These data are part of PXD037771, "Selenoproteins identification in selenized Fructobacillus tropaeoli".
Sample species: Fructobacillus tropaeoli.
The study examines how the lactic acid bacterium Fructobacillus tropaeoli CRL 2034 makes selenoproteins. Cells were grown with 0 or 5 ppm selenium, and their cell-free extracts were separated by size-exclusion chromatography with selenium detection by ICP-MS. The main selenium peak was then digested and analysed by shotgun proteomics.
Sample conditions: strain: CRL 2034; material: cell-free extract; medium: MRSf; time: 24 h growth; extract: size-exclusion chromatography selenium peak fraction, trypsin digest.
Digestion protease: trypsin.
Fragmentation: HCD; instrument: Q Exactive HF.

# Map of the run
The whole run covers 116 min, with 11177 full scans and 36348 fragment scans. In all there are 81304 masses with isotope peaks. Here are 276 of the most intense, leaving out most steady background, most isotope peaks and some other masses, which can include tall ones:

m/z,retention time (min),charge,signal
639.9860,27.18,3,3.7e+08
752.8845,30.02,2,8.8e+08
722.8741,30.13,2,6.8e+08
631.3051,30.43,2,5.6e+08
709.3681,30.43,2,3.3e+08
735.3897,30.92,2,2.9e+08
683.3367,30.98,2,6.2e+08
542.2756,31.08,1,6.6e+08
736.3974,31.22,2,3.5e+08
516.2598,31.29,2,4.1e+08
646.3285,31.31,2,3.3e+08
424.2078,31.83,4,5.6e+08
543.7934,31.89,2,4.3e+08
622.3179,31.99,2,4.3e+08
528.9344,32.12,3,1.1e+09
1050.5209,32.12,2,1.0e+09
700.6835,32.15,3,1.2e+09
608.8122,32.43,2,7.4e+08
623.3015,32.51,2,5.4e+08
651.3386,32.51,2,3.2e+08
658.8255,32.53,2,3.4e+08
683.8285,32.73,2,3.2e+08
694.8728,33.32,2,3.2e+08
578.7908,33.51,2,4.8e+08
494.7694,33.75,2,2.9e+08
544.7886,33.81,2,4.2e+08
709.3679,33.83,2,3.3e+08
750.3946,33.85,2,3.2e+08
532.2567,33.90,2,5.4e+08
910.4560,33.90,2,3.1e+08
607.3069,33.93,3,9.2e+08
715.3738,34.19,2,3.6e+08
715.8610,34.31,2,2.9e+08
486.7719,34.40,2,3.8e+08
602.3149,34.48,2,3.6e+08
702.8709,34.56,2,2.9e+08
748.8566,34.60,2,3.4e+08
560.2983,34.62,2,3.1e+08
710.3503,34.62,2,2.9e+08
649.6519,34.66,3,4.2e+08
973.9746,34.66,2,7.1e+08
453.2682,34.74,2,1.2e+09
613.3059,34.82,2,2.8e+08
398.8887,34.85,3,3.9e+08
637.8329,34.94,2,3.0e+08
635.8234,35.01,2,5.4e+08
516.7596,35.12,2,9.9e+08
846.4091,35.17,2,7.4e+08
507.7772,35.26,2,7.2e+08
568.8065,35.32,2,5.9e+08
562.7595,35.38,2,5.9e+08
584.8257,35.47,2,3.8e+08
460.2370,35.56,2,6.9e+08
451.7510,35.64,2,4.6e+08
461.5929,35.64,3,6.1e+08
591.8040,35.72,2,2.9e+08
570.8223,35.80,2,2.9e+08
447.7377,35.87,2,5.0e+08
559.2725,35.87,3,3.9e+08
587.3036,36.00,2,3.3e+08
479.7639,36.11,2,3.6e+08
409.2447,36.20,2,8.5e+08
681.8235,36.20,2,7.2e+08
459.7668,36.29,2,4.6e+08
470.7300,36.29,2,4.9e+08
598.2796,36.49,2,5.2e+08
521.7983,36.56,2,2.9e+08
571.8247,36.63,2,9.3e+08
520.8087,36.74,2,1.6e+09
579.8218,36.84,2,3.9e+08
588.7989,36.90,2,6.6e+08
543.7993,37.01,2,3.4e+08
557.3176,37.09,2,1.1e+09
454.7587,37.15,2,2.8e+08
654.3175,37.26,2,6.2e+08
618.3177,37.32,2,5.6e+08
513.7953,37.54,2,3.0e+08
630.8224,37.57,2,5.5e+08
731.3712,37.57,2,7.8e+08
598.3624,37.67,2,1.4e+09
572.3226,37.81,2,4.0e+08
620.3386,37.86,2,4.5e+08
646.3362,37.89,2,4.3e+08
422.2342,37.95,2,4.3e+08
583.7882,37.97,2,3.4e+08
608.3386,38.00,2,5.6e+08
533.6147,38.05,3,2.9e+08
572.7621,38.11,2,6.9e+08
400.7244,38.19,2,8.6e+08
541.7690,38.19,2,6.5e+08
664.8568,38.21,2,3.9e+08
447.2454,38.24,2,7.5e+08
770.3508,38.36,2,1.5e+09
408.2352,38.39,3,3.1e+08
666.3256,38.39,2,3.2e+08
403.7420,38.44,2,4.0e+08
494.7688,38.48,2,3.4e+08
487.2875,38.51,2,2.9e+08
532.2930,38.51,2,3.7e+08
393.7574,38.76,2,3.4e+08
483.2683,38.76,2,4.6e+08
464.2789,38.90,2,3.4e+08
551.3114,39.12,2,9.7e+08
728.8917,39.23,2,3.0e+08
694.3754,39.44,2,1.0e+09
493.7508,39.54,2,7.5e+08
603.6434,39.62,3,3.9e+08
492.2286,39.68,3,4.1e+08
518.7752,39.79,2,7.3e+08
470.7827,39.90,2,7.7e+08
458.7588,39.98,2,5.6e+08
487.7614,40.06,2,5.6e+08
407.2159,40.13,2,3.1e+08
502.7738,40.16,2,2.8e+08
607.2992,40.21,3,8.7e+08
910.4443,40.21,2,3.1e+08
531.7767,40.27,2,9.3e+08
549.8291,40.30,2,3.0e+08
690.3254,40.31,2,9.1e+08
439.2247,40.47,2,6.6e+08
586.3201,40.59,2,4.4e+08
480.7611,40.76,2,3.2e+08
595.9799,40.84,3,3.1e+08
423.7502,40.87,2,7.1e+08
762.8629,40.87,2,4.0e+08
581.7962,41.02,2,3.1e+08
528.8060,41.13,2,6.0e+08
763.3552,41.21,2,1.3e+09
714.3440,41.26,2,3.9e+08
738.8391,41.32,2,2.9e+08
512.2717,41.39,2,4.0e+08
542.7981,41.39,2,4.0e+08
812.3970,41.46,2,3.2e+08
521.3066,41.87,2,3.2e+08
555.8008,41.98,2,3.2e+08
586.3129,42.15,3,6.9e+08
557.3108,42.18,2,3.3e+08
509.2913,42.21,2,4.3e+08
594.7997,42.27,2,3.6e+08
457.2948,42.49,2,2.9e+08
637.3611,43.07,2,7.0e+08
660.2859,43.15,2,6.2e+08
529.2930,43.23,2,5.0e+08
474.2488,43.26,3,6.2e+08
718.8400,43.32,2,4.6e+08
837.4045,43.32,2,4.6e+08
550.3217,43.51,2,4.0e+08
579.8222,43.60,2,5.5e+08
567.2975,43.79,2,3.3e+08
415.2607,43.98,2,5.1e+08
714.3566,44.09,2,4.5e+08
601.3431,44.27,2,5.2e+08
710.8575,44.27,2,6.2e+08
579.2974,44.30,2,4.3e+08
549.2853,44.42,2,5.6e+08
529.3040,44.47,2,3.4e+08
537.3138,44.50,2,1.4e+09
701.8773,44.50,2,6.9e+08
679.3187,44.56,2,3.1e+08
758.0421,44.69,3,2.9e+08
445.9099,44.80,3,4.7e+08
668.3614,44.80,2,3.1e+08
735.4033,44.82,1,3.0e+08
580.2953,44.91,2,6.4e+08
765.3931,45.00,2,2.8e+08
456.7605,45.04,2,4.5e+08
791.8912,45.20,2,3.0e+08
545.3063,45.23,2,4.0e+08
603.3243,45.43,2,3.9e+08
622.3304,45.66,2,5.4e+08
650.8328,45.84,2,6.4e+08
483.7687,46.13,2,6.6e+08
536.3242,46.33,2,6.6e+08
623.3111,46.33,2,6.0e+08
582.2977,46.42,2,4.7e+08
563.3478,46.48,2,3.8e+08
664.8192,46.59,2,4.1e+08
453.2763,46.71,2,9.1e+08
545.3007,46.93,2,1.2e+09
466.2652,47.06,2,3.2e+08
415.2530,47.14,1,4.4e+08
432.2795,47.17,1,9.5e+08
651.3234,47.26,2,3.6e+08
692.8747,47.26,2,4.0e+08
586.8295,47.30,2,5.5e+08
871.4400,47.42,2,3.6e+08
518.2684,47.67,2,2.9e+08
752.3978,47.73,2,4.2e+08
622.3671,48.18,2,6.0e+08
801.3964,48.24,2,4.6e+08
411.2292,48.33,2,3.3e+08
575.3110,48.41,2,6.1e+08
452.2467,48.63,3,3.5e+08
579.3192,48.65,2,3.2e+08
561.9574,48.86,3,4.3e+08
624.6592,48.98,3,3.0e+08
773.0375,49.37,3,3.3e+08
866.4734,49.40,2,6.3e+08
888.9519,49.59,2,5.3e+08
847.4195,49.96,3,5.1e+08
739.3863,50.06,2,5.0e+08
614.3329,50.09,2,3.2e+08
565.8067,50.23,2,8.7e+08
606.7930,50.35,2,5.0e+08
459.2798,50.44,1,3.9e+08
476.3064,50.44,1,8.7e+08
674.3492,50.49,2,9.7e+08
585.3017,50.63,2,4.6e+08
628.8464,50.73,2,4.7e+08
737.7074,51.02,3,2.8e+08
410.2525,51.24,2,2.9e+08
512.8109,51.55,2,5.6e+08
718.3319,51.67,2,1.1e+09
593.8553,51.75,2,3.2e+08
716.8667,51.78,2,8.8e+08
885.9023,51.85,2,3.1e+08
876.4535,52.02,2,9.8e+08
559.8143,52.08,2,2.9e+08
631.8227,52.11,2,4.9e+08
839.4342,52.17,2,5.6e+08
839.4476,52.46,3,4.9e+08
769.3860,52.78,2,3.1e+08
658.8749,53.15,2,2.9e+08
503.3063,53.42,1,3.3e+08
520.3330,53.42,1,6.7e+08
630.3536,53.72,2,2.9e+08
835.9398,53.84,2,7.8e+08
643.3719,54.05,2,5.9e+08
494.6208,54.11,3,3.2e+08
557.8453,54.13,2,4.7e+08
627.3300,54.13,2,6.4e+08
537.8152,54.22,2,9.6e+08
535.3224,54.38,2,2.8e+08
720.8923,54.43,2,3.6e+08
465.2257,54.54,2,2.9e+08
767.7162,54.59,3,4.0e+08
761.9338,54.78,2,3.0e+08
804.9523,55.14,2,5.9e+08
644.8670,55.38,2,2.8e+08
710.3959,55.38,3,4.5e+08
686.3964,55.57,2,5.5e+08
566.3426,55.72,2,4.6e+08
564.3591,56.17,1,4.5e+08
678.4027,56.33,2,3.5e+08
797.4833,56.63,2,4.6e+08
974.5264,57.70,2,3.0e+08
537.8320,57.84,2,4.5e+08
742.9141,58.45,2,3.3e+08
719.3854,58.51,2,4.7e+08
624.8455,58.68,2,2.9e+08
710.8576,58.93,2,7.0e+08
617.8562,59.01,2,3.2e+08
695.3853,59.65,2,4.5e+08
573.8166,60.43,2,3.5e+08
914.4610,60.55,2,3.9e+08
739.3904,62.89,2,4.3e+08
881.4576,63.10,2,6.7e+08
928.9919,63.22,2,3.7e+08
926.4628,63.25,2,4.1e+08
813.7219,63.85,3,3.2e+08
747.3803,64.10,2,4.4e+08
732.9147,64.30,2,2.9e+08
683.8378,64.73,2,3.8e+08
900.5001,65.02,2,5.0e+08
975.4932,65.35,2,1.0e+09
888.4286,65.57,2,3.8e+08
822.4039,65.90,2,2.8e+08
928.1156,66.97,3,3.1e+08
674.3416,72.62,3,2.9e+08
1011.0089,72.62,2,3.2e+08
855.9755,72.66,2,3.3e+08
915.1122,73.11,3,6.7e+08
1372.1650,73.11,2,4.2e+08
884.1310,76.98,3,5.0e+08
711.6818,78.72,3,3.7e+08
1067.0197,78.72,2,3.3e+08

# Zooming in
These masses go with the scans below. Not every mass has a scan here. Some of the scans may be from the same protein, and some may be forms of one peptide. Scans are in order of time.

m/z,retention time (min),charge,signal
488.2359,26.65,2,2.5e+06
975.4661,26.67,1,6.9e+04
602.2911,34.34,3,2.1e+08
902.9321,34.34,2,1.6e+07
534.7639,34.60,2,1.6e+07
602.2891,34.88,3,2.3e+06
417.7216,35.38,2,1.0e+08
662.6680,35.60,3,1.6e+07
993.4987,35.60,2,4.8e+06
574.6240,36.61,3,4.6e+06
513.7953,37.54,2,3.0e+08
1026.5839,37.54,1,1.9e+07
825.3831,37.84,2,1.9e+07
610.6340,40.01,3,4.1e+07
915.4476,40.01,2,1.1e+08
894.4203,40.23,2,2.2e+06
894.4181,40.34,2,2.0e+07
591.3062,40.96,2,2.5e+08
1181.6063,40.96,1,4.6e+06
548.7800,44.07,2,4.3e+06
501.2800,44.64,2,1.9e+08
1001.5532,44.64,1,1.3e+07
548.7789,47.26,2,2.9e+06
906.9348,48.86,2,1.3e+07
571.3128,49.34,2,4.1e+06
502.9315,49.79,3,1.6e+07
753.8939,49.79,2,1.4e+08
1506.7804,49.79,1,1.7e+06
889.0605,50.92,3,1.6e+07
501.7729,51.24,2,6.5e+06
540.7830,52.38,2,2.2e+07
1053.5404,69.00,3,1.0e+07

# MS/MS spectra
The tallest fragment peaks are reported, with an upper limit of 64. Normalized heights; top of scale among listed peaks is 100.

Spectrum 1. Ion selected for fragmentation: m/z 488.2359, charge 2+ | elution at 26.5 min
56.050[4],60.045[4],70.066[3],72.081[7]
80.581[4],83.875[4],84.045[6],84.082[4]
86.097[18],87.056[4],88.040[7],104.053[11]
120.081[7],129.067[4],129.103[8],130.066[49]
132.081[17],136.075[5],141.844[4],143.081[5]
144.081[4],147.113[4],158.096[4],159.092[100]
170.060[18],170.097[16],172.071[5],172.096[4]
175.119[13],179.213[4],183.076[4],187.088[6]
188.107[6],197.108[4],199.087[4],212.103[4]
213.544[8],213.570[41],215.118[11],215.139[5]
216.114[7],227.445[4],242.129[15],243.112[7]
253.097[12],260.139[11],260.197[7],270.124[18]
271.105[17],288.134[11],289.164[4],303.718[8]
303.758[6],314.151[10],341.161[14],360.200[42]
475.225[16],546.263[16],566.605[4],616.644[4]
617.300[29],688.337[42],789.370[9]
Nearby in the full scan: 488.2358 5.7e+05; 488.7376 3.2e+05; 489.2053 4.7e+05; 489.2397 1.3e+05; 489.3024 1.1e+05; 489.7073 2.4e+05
Explained peaks: y1 +R = 175.12, y2 +N = 289.16, y3 +A = 360.20, y4 +D = 475.23, y5 +A = 546.26, y6 +A = 617.30, y7 +A = 688.34, b2 +WT = 288.13, b2-H2O = 270.12, b3-H2O = 341.16, a2 = 260.14, internal AA = 143.08, immonium N = 87.06, immonium D = 88.04, immonium W = 159.09
Ranking:
1. WTAAADANR (confident)
Source protein: Trigger factor (tig, A0A3F3GZ32)

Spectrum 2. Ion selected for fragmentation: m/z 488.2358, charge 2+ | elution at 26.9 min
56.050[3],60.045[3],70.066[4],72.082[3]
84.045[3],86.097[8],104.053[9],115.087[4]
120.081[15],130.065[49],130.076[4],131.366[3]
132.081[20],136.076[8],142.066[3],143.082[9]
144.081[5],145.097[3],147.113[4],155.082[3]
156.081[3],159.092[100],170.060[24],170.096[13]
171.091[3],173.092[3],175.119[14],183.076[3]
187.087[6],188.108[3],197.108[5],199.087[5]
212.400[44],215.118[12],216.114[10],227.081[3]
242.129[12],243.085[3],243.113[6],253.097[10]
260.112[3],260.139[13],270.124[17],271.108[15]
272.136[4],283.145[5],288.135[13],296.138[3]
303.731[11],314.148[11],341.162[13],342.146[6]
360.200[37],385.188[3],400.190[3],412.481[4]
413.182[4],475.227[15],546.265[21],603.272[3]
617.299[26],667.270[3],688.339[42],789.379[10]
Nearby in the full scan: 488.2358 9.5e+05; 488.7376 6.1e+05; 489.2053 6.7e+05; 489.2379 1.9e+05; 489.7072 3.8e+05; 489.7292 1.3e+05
Same precursor as scan 1 and at about the same time. The peaks in common include scan 1's b2, y1, y3, y4, y5, y6 and y7.
Explained peaks: y1 +R = 175.12, y3 +AN = 360.20, y4 +D = 475.23, y5 +A = 546.27, y6 +A = 617.30, y7 +A = 688.34, y8 +T = 789.38, b2 +WT = 288.14, y2-NH3 = 272.14, b2-H2O = 270.12, b3-H2O = 341.16, a2 = 260.14, internal AA-CO = 115.09, internal AA = 143.08, internal TA-CO = 145.10, internal TA-H2O = 155.08, internal TA = 173.09, immonium W = 159.09
Ranking:
1. WTAAADANR (confident)
Source protein: Trigger factor (tig, A0A3F3GZ32)

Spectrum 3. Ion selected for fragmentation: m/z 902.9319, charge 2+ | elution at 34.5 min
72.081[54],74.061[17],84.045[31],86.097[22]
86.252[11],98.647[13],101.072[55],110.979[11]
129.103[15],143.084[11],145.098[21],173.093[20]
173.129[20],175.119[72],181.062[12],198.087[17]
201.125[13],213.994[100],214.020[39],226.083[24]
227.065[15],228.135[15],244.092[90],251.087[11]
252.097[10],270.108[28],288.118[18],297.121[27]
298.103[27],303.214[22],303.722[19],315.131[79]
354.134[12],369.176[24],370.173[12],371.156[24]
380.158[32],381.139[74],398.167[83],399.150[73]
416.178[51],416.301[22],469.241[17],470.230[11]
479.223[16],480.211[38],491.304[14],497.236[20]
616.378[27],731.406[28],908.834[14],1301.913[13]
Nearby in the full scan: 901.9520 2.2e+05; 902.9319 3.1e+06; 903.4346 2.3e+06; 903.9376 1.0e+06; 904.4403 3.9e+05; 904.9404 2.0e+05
Explained peaks: y1 +R = 175.12, y2 +K = 303.21, y3 +I = 416.30, y5 +AE = 616.38, y6 +D = 731.41, b2 +QD = 244.09, b3 +A = 315.13, b4 +T = 416.18, b2-H2O = 226.08, b2-NH3 = 227.07, b3-H2O = 297.12, b3-NH3 = 298.10, b4-H2O = 398.17, b4-NH3 = 399.15, b5-H2O = 497.24, a1 = 101.07, internal AT-CO = 145.10, internal AT = 173.09, internal TV-CO = 173.13, internal TV = 201.13, internal DAT-H2O = 270.11, internal DAT = 288.12, immonium V = 72.08, immonium T = 74.06, immonium E-H2O = 84.05, immonium L/I = 86.10
Ranking:
1. QDATVSDEEVDAEIKR (confident)
Source protein: Trigger factor (tig, A0A3F3GZ32)

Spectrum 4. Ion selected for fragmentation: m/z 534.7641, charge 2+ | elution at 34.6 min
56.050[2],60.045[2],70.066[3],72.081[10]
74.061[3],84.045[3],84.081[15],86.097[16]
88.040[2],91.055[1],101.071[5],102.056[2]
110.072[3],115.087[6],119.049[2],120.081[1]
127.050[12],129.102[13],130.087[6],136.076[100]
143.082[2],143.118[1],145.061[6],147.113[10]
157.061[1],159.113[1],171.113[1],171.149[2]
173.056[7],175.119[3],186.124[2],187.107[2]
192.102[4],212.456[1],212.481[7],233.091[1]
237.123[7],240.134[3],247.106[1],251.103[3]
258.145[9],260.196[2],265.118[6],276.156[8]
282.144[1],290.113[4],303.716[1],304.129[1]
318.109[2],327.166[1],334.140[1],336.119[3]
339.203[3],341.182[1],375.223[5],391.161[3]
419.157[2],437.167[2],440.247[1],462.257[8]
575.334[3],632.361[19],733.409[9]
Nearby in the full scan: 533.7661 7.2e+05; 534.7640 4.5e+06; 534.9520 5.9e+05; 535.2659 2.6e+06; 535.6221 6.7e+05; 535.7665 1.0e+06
Explained peaks: y1 +K = 147.11, y2 +E = 276.16, y3 +V = 375.22, y4 +S = 462.26, y6 +GL = 632.36, y7 +T = 733.41, b2 +GD = 173.06, b3 +Y = 336.12, b4 +T = 437.17, y1-H2O = 129.10, y1-NH3 = 130.09, y2-H2O = 258.15, b3-H2O = 318.11, b4-H2O = 419.16, a2 = 145.06, internal GL-CO = 143.12, internal SV-CO = 159.11, internal GL = 171.11, internal SV = 187.11, internal YT-CO = 237.12, internal YT-H2O = 247.11, internal YT = 265.12, immonium S = 60.05, immonium V = 72.08, immonium T = 74.06, immonium E-H2O = 84.05, immonium K-NH3 = 84.08, immonium L/I = 86.10, immonium D = 88.04, immonium E = 102.06, immonium Y = 136.08
Ranking:
1. GDYTGLSVEK (confident)
Source protein: Trigger factor (tig, A0A3F3GZ32)

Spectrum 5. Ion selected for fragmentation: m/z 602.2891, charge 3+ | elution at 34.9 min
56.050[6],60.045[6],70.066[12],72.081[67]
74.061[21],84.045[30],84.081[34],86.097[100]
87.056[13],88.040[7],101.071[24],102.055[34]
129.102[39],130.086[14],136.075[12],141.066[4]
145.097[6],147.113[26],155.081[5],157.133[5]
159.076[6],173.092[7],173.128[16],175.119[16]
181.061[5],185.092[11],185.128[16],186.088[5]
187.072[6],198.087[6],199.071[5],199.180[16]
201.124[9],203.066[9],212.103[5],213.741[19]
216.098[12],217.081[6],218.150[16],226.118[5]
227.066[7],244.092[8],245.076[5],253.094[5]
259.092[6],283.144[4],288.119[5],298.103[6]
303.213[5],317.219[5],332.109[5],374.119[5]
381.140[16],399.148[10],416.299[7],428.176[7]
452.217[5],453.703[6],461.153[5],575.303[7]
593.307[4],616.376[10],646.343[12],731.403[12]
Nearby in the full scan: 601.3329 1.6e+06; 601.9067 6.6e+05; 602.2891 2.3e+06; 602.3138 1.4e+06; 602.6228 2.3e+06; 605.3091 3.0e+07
Same neutral mass as scan 3, in a different charge state and at about the same time. The peaks in common include that scan's b2, y1, y2, y3, y5 and y6.
Explained peaks: y1 +R = 175.12, y2 +K = 303.21, y3 +I = 416.30, y5 +AE = 616.38, y6 +D = 731.40, b2 +QD = 244.09, b2-NH3 = 227.07, b3-NH3 = 298.10, b4-NH3 = 399.15, a1 = 101.07, a2 = 216.10, internal DAT = 288.12, internal SDE = 332.11, internal DEE = 374.12, internal SDEE = 461.15, immonium S = 60.05, immonium V = 72.08, immonium T = 74.06, immonium E-H2O = 84.05, immonium K-NH3 = 84.08, immonium L/I = 86.10, immonium D = 88.04, immonium E = 102.06
Ranking:
1. QDATVSDEEVDAEIKR (probable)
Source protein: Trigger factor (tig, A0A3F3GZ32)

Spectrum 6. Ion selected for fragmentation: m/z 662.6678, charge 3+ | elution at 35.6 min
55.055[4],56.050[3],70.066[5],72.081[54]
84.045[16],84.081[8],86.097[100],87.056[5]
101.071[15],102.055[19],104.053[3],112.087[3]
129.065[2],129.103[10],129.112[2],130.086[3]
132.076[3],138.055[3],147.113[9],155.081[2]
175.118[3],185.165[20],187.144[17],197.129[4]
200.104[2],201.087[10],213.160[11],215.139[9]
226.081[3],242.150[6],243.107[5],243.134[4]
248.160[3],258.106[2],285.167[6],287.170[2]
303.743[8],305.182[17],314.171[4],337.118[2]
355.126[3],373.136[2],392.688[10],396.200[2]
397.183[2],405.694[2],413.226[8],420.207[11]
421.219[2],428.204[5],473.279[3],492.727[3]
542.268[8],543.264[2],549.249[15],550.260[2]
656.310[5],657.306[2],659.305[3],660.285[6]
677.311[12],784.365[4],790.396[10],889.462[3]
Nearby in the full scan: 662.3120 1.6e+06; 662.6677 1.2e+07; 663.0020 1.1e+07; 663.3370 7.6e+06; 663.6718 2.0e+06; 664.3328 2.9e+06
Explained peaks: y1 +K = 147.11, y2 +T = 248.16, y3 +G = 305.18, y4 +D = 420.21, y5 +E = 549.25, y6 +Q = 677.31, y7 +L = 790.40, y8 +V = 889.46, b2 +RQ = 285.17, b3 +Q = 413.23, b4 +E = 542.27, b5 +N = 656.31, b6 +Q = 784.37, b6²⁺ = 392.69, b7²⁺ +A = 428.20, b8²⁺ +E = 492.73, y1-H2O = 129.10, y1-NH3 = 130.09, y3-H2O = 287.17, y6-H2O = 659.31, y6-NH3 = 660.29, b3-NH3 = 396.20, a1 = 129.11, internal LV-CO = 185.17, internal QA = 200.10, internal AE = 201.09, internal LV = 213.16, internal EL-CO = 215.14, internal LQ = 242.15, internal NQ = 243.11, internal EL = 243.13, internal QE = 258.11, internal AEL = 314.17, internal QED-H2O = 355.13, internal QED = 373.14, immonium V = 72.08, immonium E-H2O = 84.05, immonium K-NH3 = 84.08, immonium L/I = 86.10, immonium N = 87.06, immonium Q = 101.07, immonium E = 102.06, immonium R-NH3 = 112.09
Ranking:
1. RQQENQAELVLQEDGTK (confident)
Source protein: Trigger factor (tig, A0A3F3GZ32)

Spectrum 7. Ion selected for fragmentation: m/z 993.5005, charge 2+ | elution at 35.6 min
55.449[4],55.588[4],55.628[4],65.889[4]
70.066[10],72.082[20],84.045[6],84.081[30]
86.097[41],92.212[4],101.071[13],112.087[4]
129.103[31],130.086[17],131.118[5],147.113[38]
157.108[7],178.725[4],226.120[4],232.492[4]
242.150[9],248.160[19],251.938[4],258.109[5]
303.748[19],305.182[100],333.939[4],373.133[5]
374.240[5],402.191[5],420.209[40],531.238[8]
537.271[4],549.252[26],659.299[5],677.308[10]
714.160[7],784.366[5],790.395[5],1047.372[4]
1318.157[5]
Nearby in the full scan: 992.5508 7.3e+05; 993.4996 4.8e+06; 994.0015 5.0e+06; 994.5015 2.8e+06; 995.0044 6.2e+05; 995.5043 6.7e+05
The same neutral mass as scan 6, at another charge and at about the same time. Recurring here: that scan's b6, y1, y2, y3, y4, y5, y6 and y7.
Explained peaks: y1 +K = 147.11, y2 +T = 248.16, y3 +G = 305.18, y4 +D = 420.21, y5 +E = 549.25, y6 +Q = 677.31, y7 +L = 790.40, b6 = 784.37, y1-H2O = 129.10, y1-NH3 = 130.09, y5-H2O = 531.24, y6-H2O = 659.30, internal LQ = 242.15, internal QE = 258.11, internal QED = 373.13, immonium V = 72.08, immonium E-H2O = 84.05, immonium K-NH3 = 84.08, immonium L/I = 86.10, immonium Q = 101.07, immonium R-NH3 = 112.09
Ranking:
1. RQQENQAELVLQEDGTK (confident)
Source protein: Trigger factor (tig, A0A3F3GZ32)

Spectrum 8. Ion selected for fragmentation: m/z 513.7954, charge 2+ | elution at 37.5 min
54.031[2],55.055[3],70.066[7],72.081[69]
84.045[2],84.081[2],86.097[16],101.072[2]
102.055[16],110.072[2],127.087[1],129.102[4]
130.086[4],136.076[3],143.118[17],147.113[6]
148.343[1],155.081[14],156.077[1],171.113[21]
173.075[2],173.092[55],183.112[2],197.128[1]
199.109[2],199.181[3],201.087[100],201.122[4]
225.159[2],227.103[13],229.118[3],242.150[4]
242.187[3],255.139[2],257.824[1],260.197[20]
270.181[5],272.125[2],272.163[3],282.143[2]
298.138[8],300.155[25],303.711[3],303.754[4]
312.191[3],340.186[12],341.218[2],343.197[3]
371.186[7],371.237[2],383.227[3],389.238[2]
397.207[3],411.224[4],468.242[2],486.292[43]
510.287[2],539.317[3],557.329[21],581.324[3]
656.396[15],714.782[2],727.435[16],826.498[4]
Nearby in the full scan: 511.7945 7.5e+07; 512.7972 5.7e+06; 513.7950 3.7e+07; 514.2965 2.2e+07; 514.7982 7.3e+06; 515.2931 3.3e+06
Explained peaks: y1 +K = 147.11, y2 +I = 260.20, y3 +E = 389.24, y4 +P = 486.29, y5 +A = 557.33, y6 +V = 656.40, y7 +A = 727.44, y8 +V = 826.50, b2 +AE = 201.09, b3 +V = 300.16, y1-H2O = 129.10, y1-NH3 = 130.09, y2-H2O = 242.19, y5-H2O = 539.32, b3-H2O = 282.14, a2 = 173.09, a3 = 272.16, internal VA-CO = 143.12, internal VA = 171.11, internal PE-CO = 199.11, internal EV-CO = 201.12, internal PE = 227.10, internal EV = 229.12, internal AVA = 242.15, internal VAV = 270.18, internal APE = 298.14, internal PEI = 340.19, internal VAVA = 341.22, internal VAPE = 397.21, internal APEI = 411.22, immonium P = 70.07, immonium V = 72.08, immonium E-H2O = 84.05, immonium K-NH3 = 84.08, immonium L/I = 86.10, immonium E = 102.06
Ranking:
1. AEVAVAPEIK (confident)
Source protein: Trigger factor (tig, A0A3F3GZ32)

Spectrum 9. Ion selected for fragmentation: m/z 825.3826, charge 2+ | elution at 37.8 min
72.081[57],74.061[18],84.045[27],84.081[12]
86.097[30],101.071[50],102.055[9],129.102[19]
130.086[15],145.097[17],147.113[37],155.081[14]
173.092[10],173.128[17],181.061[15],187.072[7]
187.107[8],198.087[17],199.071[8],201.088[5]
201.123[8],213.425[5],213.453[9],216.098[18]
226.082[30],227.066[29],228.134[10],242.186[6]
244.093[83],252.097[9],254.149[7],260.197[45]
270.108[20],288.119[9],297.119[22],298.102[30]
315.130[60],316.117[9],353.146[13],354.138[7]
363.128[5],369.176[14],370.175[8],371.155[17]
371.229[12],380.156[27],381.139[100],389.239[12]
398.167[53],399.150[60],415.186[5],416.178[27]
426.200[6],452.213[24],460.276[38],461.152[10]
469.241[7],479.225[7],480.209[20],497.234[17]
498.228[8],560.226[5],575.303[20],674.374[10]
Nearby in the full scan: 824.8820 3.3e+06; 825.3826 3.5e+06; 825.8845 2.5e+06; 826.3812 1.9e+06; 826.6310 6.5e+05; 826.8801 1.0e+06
Explained peaks: y1 +K = 147.11, y2 +I = 260.20, y3 +E = 389.24, y4 +A = 460.28, y5 +D = 575.30, y6 +V = 674.37, b2 +QD = 244.09, b3 +A = 315.13, b4 +T = 416.18, y1-H2O = 129.10, y1-NH3 = 130.09, y2-H2O = 242.19, y3-H2O = 371.23, b2-H2O = 226.08, b2-NH3 = 227.07, b3-H2O = 297.12, b3-NH3 = 298.10, b4-H2O = 398.17, b4-NH3 = 399.15, b5-H2O = 497.23, a1 = 101.07, a2 = 216.10, internal AT-CO = 145.10, internal AT-H2O = 155.08, internal AT = 173.09, internal TV-CO = 173.13, internal DA = 187.07, internal VS = 187.11, internal AE = 201.09, internal TV = 201.12, internal DAT-H2O = 270.11, internal DAT = 288.12, internal DAE = 316.12, internal SDEE = 461.15, immonium V = 72.08, immonium T = 74.06, immonium E-H2O = 84.05, immonium K-NH3 = 84.08, immonium L/I = 86.10, immonium E = 102.06
Ranking:
1. QDATVSDEEVDAEIK with an M+1 precursor (confident)
Source protein: Trigger factor (tig, A0A3F3GZ32)

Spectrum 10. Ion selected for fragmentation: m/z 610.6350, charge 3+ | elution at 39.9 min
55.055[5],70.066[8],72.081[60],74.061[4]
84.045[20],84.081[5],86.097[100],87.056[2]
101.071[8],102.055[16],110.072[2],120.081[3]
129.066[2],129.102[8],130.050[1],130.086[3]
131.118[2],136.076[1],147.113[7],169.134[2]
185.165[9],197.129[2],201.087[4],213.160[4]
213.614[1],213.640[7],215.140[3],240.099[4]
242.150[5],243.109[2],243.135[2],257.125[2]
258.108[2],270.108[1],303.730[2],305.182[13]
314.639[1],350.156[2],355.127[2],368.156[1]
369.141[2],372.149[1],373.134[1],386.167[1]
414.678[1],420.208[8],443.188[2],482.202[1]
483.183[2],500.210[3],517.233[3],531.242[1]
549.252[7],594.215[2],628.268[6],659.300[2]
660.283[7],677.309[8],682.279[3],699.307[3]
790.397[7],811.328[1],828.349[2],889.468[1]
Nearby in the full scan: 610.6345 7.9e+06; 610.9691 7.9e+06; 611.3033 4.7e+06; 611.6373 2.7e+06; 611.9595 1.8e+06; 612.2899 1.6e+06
Compared with scan 6, this peptide measures about 156.10 Da lighter. The peaks in common include that scan's y1, y3, y4, y5, y6, y7 and y8. Moved by the same mass: scan 6's b3 to 257.13 (b2 here), b4 to 386.17 (b3 here), b5 to 500.21 (b4 here), b6 to 628.27 (b5 here).
Explained peaks: y1 +K = 147.11, y1²⁺ = 74.06, y3 +GT = 305.18, y4 +D = 420.21, y5 +E = 549.25, y6 +Q = 677.31, y7 +L = 790.40, y8 +V = 889.47, b2 +QQ = 257.13, b3 +E = 386.17, b4 +N = 500.21, b5 +Q = 628.27, b6 +A = 699.31, b7 +E = 828.35, y1-H2O = 129.10, y1-NH3 = 130.09, y5-H2O = 531.24, y6-H2O = 659.30, y6-NH3 = 660.28, b2-NH3 = 240.10, b3-H2O = 368.16, b3-NH3 = 369.14, b4-H2O = 482.20, b4-NH3 = 483.18, b6-NH3 = 682.28, b7-NH3 = 811.33, a1 = 101.07, internal LV-CO = 185.17, internal AE = 201.09, internal LV = 213.16, internal EL-CO = 215.14, internal LQ = 242.15, internal NQ = 243.11, internal EL = 243.14, internal QE = 258.11, internal QED-H2O = 355.13, internal QEN = 372.15, internal QED = 373.13, internal ENQA = 443.19, immonium V = 72.08, immonium E-H2O = 84.05, immonium K-NH3 = 84.08, immonium L/I = 86.10, immonium N = 87.06, immonium E = 102.06
Ranking:
1. QQENQAELVLQEDGTK (confident)
Source protein: Trigger factor (tig, A0A3F3GZ32)

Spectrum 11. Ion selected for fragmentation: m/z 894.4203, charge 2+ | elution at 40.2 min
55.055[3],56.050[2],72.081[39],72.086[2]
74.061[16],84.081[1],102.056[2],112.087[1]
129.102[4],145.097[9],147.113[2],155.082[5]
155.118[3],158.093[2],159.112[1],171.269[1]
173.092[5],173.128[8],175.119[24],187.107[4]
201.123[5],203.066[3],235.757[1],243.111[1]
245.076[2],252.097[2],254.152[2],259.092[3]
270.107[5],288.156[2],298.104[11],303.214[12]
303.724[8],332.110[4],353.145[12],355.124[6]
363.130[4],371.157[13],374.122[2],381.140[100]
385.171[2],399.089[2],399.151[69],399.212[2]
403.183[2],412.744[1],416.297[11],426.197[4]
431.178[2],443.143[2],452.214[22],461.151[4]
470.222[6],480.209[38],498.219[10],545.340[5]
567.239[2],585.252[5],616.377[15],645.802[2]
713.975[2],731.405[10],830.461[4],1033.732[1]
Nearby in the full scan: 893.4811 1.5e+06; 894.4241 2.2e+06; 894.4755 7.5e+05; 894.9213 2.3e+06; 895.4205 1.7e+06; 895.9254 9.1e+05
Against scan 5, this peptide measures about 17.02 Da lighter. The peaks in common include scan 5's y1, y2, y3, y5 and y6.
Explained peaks: y1 +R = 175.12, y2 +K = 303.21, y3 +I = 416.30, y4 +E = 545.34, y5 +A = 616.38, y6 +D = 731.41, b3 +(pyro)-QDA = 298.10, b4 +T = 399.15, b5 +V = 498.22, b6 +S = 585.25, y1-NH3 = 158.09, b4-H2O = 381.14, b5-H2O = 480.21, b6-H2O = 567.24, a3 = 270.11, a4 = 371.16, a5 = 470.22, internal AT-CO = 145.10, internal AT-H2O = 155.08, internal VS-CO = 159.11, internal AT = 173.09, internal TV-CO = 173.13, internal VS = 187.11, internal TV = 201.12, internal SD = 203.07, internal DE = 245.08, internal EE = 259.09, internal TVS = 288.16, internal SDE = 332.11, internal DEE = 374.12, internal TVSD = 403.18, internal VSDE = 431.18, internal SDEE = 461.15, immonium V = 72.08, immonium T = 74.06, immonium K-NH3 = 84.08, immonium E = 102.06, immonium R-NH3 = 112.09
Ranking:
1. (pyro)-QDATVSDEEVDAEIKR (confident)
Source protein: Trigger factor (tig, A0A3F3GZ32)

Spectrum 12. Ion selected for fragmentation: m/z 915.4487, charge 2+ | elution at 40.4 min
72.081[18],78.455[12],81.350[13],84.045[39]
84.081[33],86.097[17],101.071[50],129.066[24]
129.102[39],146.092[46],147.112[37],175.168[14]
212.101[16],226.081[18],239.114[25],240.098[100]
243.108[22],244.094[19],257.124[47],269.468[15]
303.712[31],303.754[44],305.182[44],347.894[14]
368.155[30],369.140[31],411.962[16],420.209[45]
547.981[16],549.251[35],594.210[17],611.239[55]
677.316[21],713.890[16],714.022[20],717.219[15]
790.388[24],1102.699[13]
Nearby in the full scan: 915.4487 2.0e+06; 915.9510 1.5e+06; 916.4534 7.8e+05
Same neutral mass as scan 10, at another charge and at about the same time. The peaks in common include scan 10's b2, y1, y3, y4, y5, y6 and y7.
Explained peaks: y1 +K = 147.11, y3 +GT = 305.18, y4 +D = 420.21, y5 +E = 549.25, y6 +Q = 677.32, y7 +L = 790.39, b2 +QQ = 257.12, y1-H2O = 129.10, b2-H2O = 239.11, b2-NH3 = 240.10, b3-H2O = 368.16, b3-NH3 = 369.14, b5-NH3 = 611.24, a1 = 101.07, internal EN-H2O = 226.08, internal NQ = 243.11, internal EN = 244.09, immonium V = 72.08, immonium E-H2O = 84.05, immonium K-NH3 = 84.08, immonium L/I = 86.10
Ranking:
1. QQENQAELVLQEDGTK (probable)
Source protein: Trigger factor (tig, A0A3F3GZ32)

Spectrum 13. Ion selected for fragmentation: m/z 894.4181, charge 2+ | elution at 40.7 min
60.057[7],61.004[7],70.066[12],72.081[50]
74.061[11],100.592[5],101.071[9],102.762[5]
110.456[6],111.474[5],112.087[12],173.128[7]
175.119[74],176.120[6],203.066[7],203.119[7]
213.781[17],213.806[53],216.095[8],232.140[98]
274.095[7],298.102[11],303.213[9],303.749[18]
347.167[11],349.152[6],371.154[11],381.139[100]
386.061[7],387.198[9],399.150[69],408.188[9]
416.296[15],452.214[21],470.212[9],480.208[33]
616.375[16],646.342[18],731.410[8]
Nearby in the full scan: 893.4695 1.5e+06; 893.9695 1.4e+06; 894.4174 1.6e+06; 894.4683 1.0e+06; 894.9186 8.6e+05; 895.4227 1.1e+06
Same precursor as scan 11 and at about the same time. The peaks in common include that scan's b3, b4, y1, y2, y3 and y5.
Explained peaks: y1 +R = 175.12, y2 +K = 303.21, y3 +I = 416.30, y5 +AE = 616.38, b3 +(pyro)-QDA = 298.10, b4 +T = 399.15, b4-H2O = 381.14, b5-H2O = 480.21, a4 = 371.15, internal SD = 203.07, immonium V = 72.08, immonium T = 74.06, immonium Q = 101.07, immonium R-NH3 = 112.09, y1 isotope = 176.12
Ranking:
1. (pyro)-QDATVSDEEVDAEIKR (probable)
Source protein: Trigger factor (tig, A0A3F3GZ32)

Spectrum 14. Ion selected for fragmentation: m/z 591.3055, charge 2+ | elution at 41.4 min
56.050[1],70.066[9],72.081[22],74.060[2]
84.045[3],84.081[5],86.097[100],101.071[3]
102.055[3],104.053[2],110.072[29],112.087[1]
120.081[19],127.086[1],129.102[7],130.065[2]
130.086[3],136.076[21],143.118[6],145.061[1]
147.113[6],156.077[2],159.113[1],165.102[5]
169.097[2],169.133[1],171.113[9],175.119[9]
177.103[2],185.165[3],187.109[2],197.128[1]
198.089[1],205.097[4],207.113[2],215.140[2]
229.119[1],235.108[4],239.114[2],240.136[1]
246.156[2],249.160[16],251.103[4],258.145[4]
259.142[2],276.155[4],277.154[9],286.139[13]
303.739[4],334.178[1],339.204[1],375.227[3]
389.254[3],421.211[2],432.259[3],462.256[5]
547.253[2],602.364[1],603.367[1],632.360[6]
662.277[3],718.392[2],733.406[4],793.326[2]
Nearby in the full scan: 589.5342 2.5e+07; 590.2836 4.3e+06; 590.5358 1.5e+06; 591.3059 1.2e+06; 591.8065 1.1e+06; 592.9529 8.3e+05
Against scan 4, the neutral mass is about 113.08 Da heavier. Recurring here: scan 4's y1, y2, y3, y4, y6 and y7. Shifted by that mass: that scan's b2 to 286.14 (b3 here).
Explained peaks: y1 +K = 147.11, y2 +E = 276.16, y3 +V = 375.23, y4 +S = 462.26, y6 +GL = 632.36, y7 +T = 733.41, b2 +LG = 171.11, b3 +D = 286.14, y1-H2O = 129.10, y1-NH3 = 130.09, a2 = 143.12, a3 = 258.15, internal SV-CO = 159.11, internal SV-H2O = 169.10, internal SV = 187.11, internal VE = 229.12, immonium V = 72.08, immonium T = 74.06, immonium E-H2O = 84.05, immonium K-NH3 = 84.08, immonium L/I = 86.10, immonium E = 102.06, immonium Y = 136.08
Ranking:
1. LGDYTGLSVEK (confident)
Source protein: Trigger factor (tig, A0A3F3GZ32)

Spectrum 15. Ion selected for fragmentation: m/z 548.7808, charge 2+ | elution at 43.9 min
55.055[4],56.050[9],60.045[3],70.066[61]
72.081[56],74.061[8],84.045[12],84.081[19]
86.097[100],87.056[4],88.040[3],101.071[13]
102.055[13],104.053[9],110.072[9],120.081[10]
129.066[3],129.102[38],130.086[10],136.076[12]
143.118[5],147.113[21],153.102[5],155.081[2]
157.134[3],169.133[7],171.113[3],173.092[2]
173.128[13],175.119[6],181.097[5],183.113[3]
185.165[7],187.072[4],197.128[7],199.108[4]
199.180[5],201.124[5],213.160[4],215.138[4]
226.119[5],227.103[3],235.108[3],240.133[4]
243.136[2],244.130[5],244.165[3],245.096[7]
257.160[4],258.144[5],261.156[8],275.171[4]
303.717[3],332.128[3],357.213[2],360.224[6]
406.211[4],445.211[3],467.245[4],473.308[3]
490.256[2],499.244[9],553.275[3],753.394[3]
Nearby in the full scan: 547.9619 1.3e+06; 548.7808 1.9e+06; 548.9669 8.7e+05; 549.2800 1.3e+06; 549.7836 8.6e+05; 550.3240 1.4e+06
Explained peaks: y1 +K = 147.11, y2 +Q = 275.17, y3 +M = 406.21, y4 +F = 553.28, y6 +SL = 753.39, y8²⁺ +PM(ox) = 499.24, b2 +VP = 197.13, y1-H2O = 129.10, y1-NH3 = 130.09, y2-H2O = 257.16, y2-NH3 = 258.14, y8-CH4SO²⁺ = 467.25, a2 = 169.13, internal SL-CO = 173.13, internal SL-H2O = 183.11, internal SL = 201.12, internal PM(ox) = 245.10, internal PM(ox)S = 332.13, internal PM(ox)SL = 445.21, immonium S = 60.05, immonium P = 70.07, immonium V = 72.08, immonium Q-NH3 = 84.05, immonium K-NH3 = 84.08, immonium L/I = 86.10, immonium Q = 101.07, immonium M = 104.05, immonium F = 120.08
Ranking:
1. VPM(ox)SLFMQK (confident)
Source protein: Trigger factor (tig, A0A3F3GZ32)

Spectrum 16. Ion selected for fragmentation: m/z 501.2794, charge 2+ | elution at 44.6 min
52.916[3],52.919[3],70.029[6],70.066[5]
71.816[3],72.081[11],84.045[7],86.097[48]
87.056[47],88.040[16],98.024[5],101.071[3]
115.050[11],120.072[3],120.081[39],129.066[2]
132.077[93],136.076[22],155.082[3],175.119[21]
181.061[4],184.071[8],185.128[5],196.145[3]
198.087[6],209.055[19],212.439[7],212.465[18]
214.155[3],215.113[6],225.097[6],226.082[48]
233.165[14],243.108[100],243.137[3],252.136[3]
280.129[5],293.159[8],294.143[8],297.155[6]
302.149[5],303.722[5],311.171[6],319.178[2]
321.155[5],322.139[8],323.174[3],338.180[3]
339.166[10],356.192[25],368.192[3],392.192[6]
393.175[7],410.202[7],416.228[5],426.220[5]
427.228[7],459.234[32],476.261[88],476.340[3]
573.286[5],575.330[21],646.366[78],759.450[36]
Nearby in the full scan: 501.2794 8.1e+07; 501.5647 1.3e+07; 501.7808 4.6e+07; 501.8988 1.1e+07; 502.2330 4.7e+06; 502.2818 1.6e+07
Explained peaks: y1 +R = 175.12, y4 +PGF = 476.26, y5 +V = 575.33, y6 +A = 646.37, y7 +I = 759.45, b2 +NQ = 243.11, b3 +I = 356.19, b4 +A = 427.23, y4-NH3 = 459.23, b2-H2O = 225.10, b2-NH3 = 226.08, b3-H2O = 338.18, b3-NH3 = 339.17, b4-NH3 = 410.20, a1 = 87.06, a2 = 215.11, internal PG = 155.08, internal IA = 185.13, internal PGF = 302.15, immonium P = 70.07, immonium V = 72.08, immonium Q-NH3 = 84.05, immonium L/I = 86.10, immonium Q = 101.07, immonium F = 120.08
Ranking:
1. NQIAVPGFR (confident)
Source protein: Trigger factor (tig, A0A3F3GZ32)

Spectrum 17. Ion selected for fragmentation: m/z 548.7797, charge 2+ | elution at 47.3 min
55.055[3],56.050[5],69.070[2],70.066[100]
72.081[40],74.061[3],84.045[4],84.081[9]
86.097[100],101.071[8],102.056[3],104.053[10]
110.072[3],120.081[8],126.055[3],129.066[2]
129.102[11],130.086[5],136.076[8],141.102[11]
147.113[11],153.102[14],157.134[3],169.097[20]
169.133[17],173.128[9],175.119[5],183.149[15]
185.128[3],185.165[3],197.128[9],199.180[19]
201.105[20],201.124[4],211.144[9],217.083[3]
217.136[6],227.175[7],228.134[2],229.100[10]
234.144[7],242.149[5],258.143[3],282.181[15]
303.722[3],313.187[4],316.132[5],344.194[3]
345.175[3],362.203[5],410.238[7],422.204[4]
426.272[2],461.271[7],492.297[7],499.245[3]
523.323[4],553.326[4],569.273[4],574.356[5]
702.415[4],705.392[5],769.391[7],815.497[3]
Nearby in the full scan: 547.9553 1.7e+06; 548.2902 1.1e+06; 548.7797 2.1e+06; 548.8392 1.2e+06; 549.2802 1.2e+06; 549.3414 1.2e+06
The same precursor as scan 15, but 3 min later. A modification may sit on another residue here, which would move the fragments between the two sites. Recurring here: scan 15's b2, y1 and y8²⁺.
Explained peaks: y1 +K = 147.11, y3 +M(ox)Q = 422.20, y4 +F = 569.27, y6 +SL = 769.39, y8²⁺ +PM = 499.25, b2 +VP = 197.13, y1-H2O = 129.10, y1-NH3 = 130.09, y2-NH3 = 258.14, y6-CH4SO = 705.39, a2 = 169.13, internal SL-CO = 173.13, internal PM-CO = 201.11, internal SL = 201.12, internal PM = 229.10, internal PMS = 316.13, immonium P = 70.07, immonium V = 72.08, immonium Q-NH3 = 84.05, immonium K-NH3 = 84.08, immonium L/I = 86.10, immonium Q = 101.07, immonium M = 104.05, immonium F = 120.08
Ranking:
1. VPMSLFM(ox)QK (confident)
Source protein: Trigger factor (tig, A0A3F3GZ32)

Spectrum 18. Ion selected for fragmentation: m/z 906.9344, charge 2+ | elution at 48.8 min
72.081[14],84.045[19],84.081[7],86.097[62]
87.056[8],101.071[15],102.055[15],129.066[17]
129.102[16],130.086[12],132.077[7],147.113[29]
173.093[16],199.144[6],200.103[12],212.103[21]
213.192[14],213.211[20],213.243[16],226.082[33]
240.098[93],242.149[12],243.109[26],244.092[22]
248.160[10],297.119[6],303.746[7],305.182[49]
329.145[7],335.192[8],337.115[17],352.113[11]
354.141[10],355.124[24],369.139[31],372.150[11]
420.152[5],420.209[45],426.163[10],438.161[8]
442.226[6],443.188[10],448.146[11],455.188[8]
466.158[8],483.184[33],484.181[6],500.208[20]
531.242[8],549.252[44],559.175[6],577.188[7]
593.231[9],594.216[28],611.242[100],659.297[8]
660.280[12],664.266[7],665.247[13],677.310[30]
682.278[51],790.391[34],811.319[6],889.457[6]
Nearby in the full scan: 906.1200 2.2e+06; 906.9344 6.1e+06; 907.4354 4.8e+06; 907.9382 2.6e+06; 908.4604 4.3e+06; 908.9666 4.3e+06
Against scan 12, the neutral mass is about 17.03 Da lighter. The peaks in common include scan 12's y1, y3, y4, y5, y6 and y7. Moved by the same mass: that scan's b2 to 240.10.
Explained peaks: y1 +K = 147.11, y2 +T = 248.16, y3 +G = 305.18, y4 +D = 420.21, y5 +E = 549.25, y6 +Q = 677.31, y7 +L = 790.39, y8 +V = 889.46, b2 +(pyro)-QQ = 240.10, b3 +E = 369.14, b4 +N = 483.18, b5 +Q = 611.24, b6 +A = 682.28, b7 +E = 811.32, y1-H2O = 129.10, y1-NH3 = 130.09, y5-H2O = 531.24, y6-H2O = 659.30, y6-NH3 = 660.28, b3-NH3 = 352.11, b4-NH3 = 466.16, b5-H2O = 593.23, b5-NH3 = 594.22, b6-H2O = 664.27, b6-NH3 = 665.25, a1 = 84.05, a2 = 212.10, a4 = 455.19, internal QA = 200.10, internal EN-H2O = 226.08, internal LQ = 242.15, internal NQ = 243.11, internal EN = 244.09, internal QAE = 329.15, internal QEN-H2O = 354.14, internal QEN = 372.15, internal QAEL = 442.23, internal ENQA = 443.19, internal QENQ = 500.21, immonium V = 72.08, immonium K-NH3 = 84.08, immonium L/I = 86.10, immonium N = 87.06, immonium Q = 101.07, immonium E = 102.06
Ranking:
1. (pyro)-QQENQAELVLQEDGTK (confident)
Source protein: Trigger factor (tig, A0A3F3GZ32)

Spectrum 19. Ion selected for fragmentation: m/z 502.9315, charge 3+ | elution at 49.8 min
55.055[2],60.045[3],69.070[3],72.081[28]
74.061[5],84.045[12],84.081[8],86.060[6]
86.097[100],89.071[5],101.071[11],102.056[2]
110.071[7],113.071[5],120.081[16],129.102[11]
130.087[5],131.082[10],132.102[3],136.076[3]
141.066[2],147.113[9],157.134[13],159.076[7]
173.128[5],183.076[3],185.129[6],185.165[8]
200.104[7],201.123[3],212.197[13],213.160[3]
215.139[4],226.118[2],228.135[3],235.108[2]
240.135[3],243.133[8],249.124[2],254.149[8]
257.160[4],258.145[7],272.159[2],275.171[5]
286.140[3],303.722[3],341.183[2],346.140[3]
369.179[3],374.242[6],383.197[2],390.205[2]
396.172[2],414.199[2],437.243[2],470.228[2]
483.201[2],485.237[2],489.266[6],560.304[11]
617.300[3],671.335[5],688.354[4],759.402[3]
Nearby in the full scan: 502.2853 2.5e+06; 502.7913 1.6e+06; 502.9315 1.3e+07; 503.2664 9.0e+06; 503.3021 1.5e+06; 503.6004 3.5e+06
Explained peaks: y1 +K = 147.11, y1²⁺ = 74.06, y2 +Q = 275.17, y3 +V = 374.24, y4 +D = 489.27, y5 +A = 560.30, y6 +Q = 688.35, y7 +A = 759.40, b2 +GT = 159.08, b3 +L = 272.16, y1-H2O = 129.10, y1-NH3 = 130.09, y2-H2O = 257.16, y2-NH3 = 258.15, y6-NH3 = 671.34, b2-H2O = 141.07, b3-H2O = 254.15, b4-H2O = 383.20, b6-H2O = 617.30, a2 = 131.08, internal IA-CO = 157.13, internal SI-CO = 173.13, internal IA = 185.13, internal AQ = 200.10, internal SI = 201.12, internal TL = 215.14, internal VQ = 228.14, internal FS = 235.11, internal LE = 243.13, internal ADV = 286.14, internal LEF = 390.21, internal QADV = 414.20, immonium S = 60.05, immonium V = 72.08, immonium E-H2O = 84.05, immonium K-NH3 = 84.08, immonium L/I = 86.10, immonium Q = 101.07, immonium E = 102.06, immonium F = 120.08
Ranking:
1. GTLEFSIAQADVQK (confident)
Source protein: Trigger factor (tig, A0A3F3GZ32)

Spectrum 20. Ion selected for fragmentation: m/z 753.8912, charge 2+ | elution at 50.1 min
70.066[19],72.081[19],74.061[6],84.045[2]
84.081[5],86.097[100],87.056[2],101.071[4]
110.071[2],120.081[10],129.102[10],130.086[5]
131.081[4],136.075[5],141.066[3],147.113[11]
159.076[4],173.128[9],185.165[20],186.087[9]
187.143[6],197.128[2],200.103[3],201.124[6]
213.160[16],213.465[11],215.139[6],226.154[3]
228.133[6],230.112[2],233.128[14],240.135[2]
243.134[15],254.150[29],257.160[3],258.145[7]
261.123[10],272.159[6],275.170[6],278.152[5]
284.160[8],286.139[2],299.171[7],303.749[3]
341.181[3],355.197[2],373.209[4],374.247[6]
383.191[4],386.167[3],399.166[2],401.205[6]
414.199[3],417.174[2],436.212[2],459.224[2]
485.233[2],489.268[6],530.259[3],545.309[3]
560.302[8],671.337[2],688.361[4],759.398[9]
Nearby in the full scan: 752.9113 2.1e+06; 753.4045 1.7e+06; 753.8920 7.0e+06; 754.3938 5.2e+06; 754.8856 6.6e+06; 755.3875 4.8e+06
Same neutral mass as scan 19, at another charge and at about the same time. The peaks in common include scan 19's b2, b3, y1, y2, y4, y5, y6 and y7.
Explained peaks: y1 +K = 147.11, y2 +Q = 275.17, y4 +DV = 489.27, y5 +A = 560.30, y6 +Q = 688.36, y7 +A = 759.40, b2 +GT = 159.08, b3 +L = 272.16, b4 +E = 401.21, y1-H2O = 129.10, y1-NH3 = 130.09, y2-H2O = 257.16, y2-NH3 = 258.15, y6-NH3 = 671.34, b2-H2O = 141.07, b3-H2O = 254.15, b4-H2O = 383.19, b5-H2O = 530.26, a2 = 131.08, a4 = 373.21, internal SI-CO = 173.13, internal TL-CO = 187.14, internal TL-H2O = 197.13, internal AQ = 200.10, internal SI = 201.12, internal TL = 215.14, internal VQ = 228.13, internal LE = 243.13, internal ADV = 286.14, internal AQAD = 386.17, internal QADV = 414.20, immonium V = 72.08, immonium T = 74.06, immonium E-H2O = 84.05, immonium K-NH3 = 84.08, immonium L/I = 86.10, immonium Q = 101.07, immonium F = 120.08
Ranking:
1. GTLEFSIAQADVQK (confident)
Source protein: Trigger factor (tig, A0A3F3GZ32)

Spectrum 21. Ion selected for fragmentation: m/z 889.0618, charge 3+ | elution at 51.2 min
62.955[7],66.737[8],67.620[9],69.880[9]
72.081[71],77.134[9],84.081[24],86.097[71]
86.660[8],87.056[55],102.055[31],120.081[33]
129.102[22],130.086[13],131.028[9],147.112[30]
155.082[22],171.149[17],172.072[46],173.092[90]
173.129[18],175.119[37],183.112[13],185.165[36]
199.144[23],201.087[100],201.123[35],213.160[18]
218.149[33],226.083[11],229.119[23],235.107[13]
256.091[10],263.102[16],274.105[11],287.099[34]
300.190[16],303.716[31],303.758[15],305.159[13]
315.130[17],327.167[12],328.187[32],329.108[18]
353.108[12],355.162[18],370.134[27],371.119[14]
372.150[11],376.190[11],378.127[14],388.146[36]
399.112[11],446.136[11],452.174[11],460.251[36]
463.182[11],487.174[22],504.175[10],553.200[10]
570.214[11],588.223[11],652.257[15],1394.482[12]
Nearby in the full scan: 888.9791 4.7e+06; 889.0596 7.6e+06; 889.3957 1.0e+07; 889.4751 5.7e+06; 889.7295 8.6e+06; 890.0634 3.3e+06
Explained peaks: y1 +K = 147.11, y2 +A = 218.15, y5 +GGQ = 460.25, b2 +AE = 201.09, b3 +N = 315.13, b4 +G = 372.15, b5 +D = 487.17, b6 +T = 588.22, y1-H2O = 129.10, y1-NH3 = 130.09, y2-NH3 = 201.12, b6-H2O = 570.21, a2 = 173.09, internal GDT-H2O = 256.09, internal GDT = 274.11, internal NGD = 287.10, internal TVV = 300.19, internal VID = 328.19, internal DFD = 378.13, internal NGDT = 388.15, immonium V = 72.08, immonium K-NH3 = 84.08, immonium L/I = 86.10, immonium N = 87.06, immonium E = 102.06, immonium F = 120.08
Ranking:
1. AENGDTVVIDFDGSVDGDHFDGGQAK (probable)
Source protein: Trigger factor (tig, A0A3F3GZ32)

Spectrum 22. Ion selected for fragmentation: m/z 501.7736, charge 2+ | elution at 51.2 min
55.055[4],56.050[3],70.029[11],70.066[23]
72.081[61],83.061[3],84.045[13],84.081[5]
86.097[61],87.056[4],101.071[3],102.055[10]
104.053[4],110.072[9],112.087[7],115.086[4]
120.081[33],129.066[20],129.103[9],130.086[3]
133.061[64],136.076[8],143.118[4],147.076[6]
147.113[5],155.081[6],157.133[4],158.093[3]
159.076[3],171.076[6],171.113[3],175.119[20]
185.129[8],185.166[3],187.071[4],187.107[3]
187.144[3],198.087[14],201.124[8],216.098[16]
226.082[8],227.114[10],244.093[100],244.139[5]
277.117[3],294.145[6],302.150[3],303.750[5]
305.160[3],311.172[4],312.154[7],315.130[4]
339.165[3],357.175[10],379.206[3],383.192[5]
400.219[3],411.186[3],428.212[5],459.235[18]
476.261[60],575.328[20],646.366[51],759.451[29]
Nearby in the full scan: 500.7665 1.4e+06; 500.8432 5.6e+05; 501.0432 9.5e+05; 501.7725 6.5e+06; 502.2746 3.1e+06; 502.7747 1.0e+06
Relative to scan 16, this peptide measures about 0.99 Da heavier. The peaks in common include that scan's y1, y4, y5, y6 and y7. Shifted by that mass: scan 16's b2 to 244.09, b3 to 357.18, b4 to 428.21.
Explained peaks: y1 +R = 175.12, y3 +GF = 379.21, y4 +P = 476.26, y5 +V = 575.33, y6 +A = 646.37, y7 +I = 759.45, b2 +N(deam)Q = 244.09, b3 +I = 357.18, b4 +A = 428.21, y1-NH3 = 158.09, y2-NH3 = 305.16, y4-NH3 = 459.24, b2-H2O = 226.08, b3-H2O = 339.17, b4-NH3 = 411.19, a2 = 216.10, a4 = 400.22, internal AV-CO = 143.12, internal PG = 155.08, internal IA-CO = 157.13, internal AV = 171.11, internal IA = 185.13, internal PGF = 302.15, immonium P = 70.07, immonium V = 72.08, immonium Q-NH3 = 84.05, immonium L/I = 86.10, immonium Q = 101.07, immonium R-NH3 = 112.09, immonium F = 120.08
Ranking:
1. N(deam)QIAVPGFR (probable)
2. NQ(deam)IAVPGFR (unlikely)
Same sequence; the site is what is uncertain.
Source protein: Trigger factor (tig, A0A3F3GZ32)

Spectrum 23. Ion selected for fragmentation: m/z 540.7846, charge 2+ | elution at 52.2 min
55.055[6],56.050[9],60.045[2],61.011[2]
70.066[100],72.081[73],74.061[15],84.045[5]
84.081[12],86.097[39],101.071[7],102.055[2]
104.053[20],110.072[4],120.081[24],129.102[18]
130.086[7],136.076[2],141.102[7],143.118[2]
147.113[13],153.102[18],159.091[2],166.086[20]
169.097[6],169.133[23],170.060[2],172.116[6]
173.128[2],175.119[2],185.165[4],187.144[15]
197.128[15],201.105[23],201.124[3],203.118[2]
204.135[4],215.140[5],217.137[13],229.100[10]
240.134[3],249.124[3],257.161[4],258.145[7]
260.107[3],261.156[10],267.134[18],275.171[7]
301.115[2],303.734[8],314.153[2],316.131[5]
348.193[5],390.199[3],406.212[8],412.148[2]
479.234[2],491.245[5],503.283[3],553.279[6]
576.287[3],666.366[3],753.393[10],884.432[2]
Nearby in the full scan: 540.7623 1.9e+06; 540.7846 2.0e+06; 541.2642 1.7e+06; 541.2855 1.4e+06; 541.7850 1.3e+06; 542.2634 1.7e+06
Compared with scan 17, the neutral mass is about 15.99 Da lighter. The peaks in common include that scan's b2 and y1. Moved by the same mass, divided by the ion's charge: that scan's y3 to 406.21, y4 to 553.28, y6 to 753.39, y8²⁺ to 491.25.
Explained peaks: y1 +K = 147.11, y2 +Q = 275.17, y3 +M = 406.21, y4 +F = 553.28, y5 +L = 666.37, y6 +S = 753.39, y7 +M = 884.43, y8²⁺ +P = 491.25, b2 +VP = 197.13, y1-H2O = 129.10, y1-NH3 = 130.09, y2-H2O = 257.16, y2-NH3 = 258.15, a2 = 169.13, internal SL-CO = 173.13, internal PM-CO = 201.11, internal SL = 201.12, internal PM = 229.10, internal MQ = 260.11, internal PMS = 316.13, internal SLF = 348.19, internal MSLF = 479.23, internal PMSLF = 576.29, immonium S = 60.05, immonium P = 70.07, immonium V = 72.08, immonium Q-NH3 = 84.05, immonium K-NH3 = 84.08, immonium L/I = 86.10, immonium Q = 101.07, immonium M = 104.05, immonium F = 120.08
Ranking:
1. VPMSLFMQK (confident)
Source protein: Trigger factor (tig, A0A3F3GZ32)

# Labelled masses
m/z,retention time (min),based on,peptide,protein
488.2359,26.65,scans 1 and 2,WTAAADANR,tig
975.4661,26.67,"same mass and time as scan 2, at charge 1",WTAAADANR,tig
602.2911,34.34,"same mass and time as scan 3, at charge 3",QDATVSDEEVDAEIKR,tig
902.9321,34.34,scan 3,QDATVSDEEVDAEIKR,tig
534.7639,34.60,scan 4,GDYTGLSVEK,tig
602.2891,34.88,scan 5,QDATVSDEEVDAEIKR,tig
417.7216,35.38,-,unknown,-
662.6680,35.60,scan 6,RQQENQAELVLQEDGTK,tig
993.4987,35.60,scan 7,RQQENQAELVLQEDGTK,tig
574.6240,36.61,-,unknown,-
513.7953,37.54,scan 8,AEVAVAPEIK,tig
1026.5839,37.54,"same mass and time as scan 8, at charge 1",AEVAVAPEIK,tig
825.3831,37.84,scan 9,QDATVSDEEVDAEIK with an M+1 precursor,tig
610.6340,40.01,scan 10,QQENQAELVLQEDGTK,tig
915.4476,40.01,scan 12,QQENQAELVLQEDGTK,tig
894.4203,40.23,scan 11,(pyro)-QDATVSDEEVDAEIKR,tig
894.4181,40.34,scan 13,(pyro)-QDATVSDEEVDAEIKR,tig
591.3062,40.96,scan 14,LGDYTGLSVEK,tig
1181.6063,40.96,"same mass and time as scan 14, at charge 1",LGDYTGLSVEK,tig
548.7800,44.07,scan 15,VPM(ox)SLFMQK,tig
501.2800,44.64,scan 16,NQIAVPGFR,tig
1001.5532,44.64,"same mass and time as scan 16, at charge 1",NQIAVPGFR,tig
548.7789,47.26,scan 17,VPMSLFM(ox)QK,tig
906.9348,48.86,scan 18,(pyro)-QQENQAELVLQEDGTK,tig
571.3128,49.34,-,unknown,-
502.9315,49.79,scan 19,GTLEFSIAQADVQK,tig
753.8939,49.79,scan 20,GTLEFSIAQADVQK,tig
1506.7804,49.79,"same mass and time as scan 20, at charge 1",GTLEFSIAQADVQK,tig
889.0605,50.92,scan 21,AENGDTVVIDFDGSVDGDHFDGGQAK,tig
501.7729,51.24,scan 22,N(deam)QIAVPGFR (site uncertain),tig
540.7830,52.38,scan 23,VPMSLFMQK,tig
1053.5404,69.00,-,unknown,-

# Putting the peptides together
- Scans 1, 2, 3, 4, 5, 6, 7, 8, 9, 10, 11, 12, 13, 14, 15, 16, 17, 18, 19, 20, 21, 22 and 23: 12 peptides of Trigger factor (tig, A0A3F3GZ32). These scans cover residues 4-26, 37-45, 49-57 and 108-186 of its 430 residues.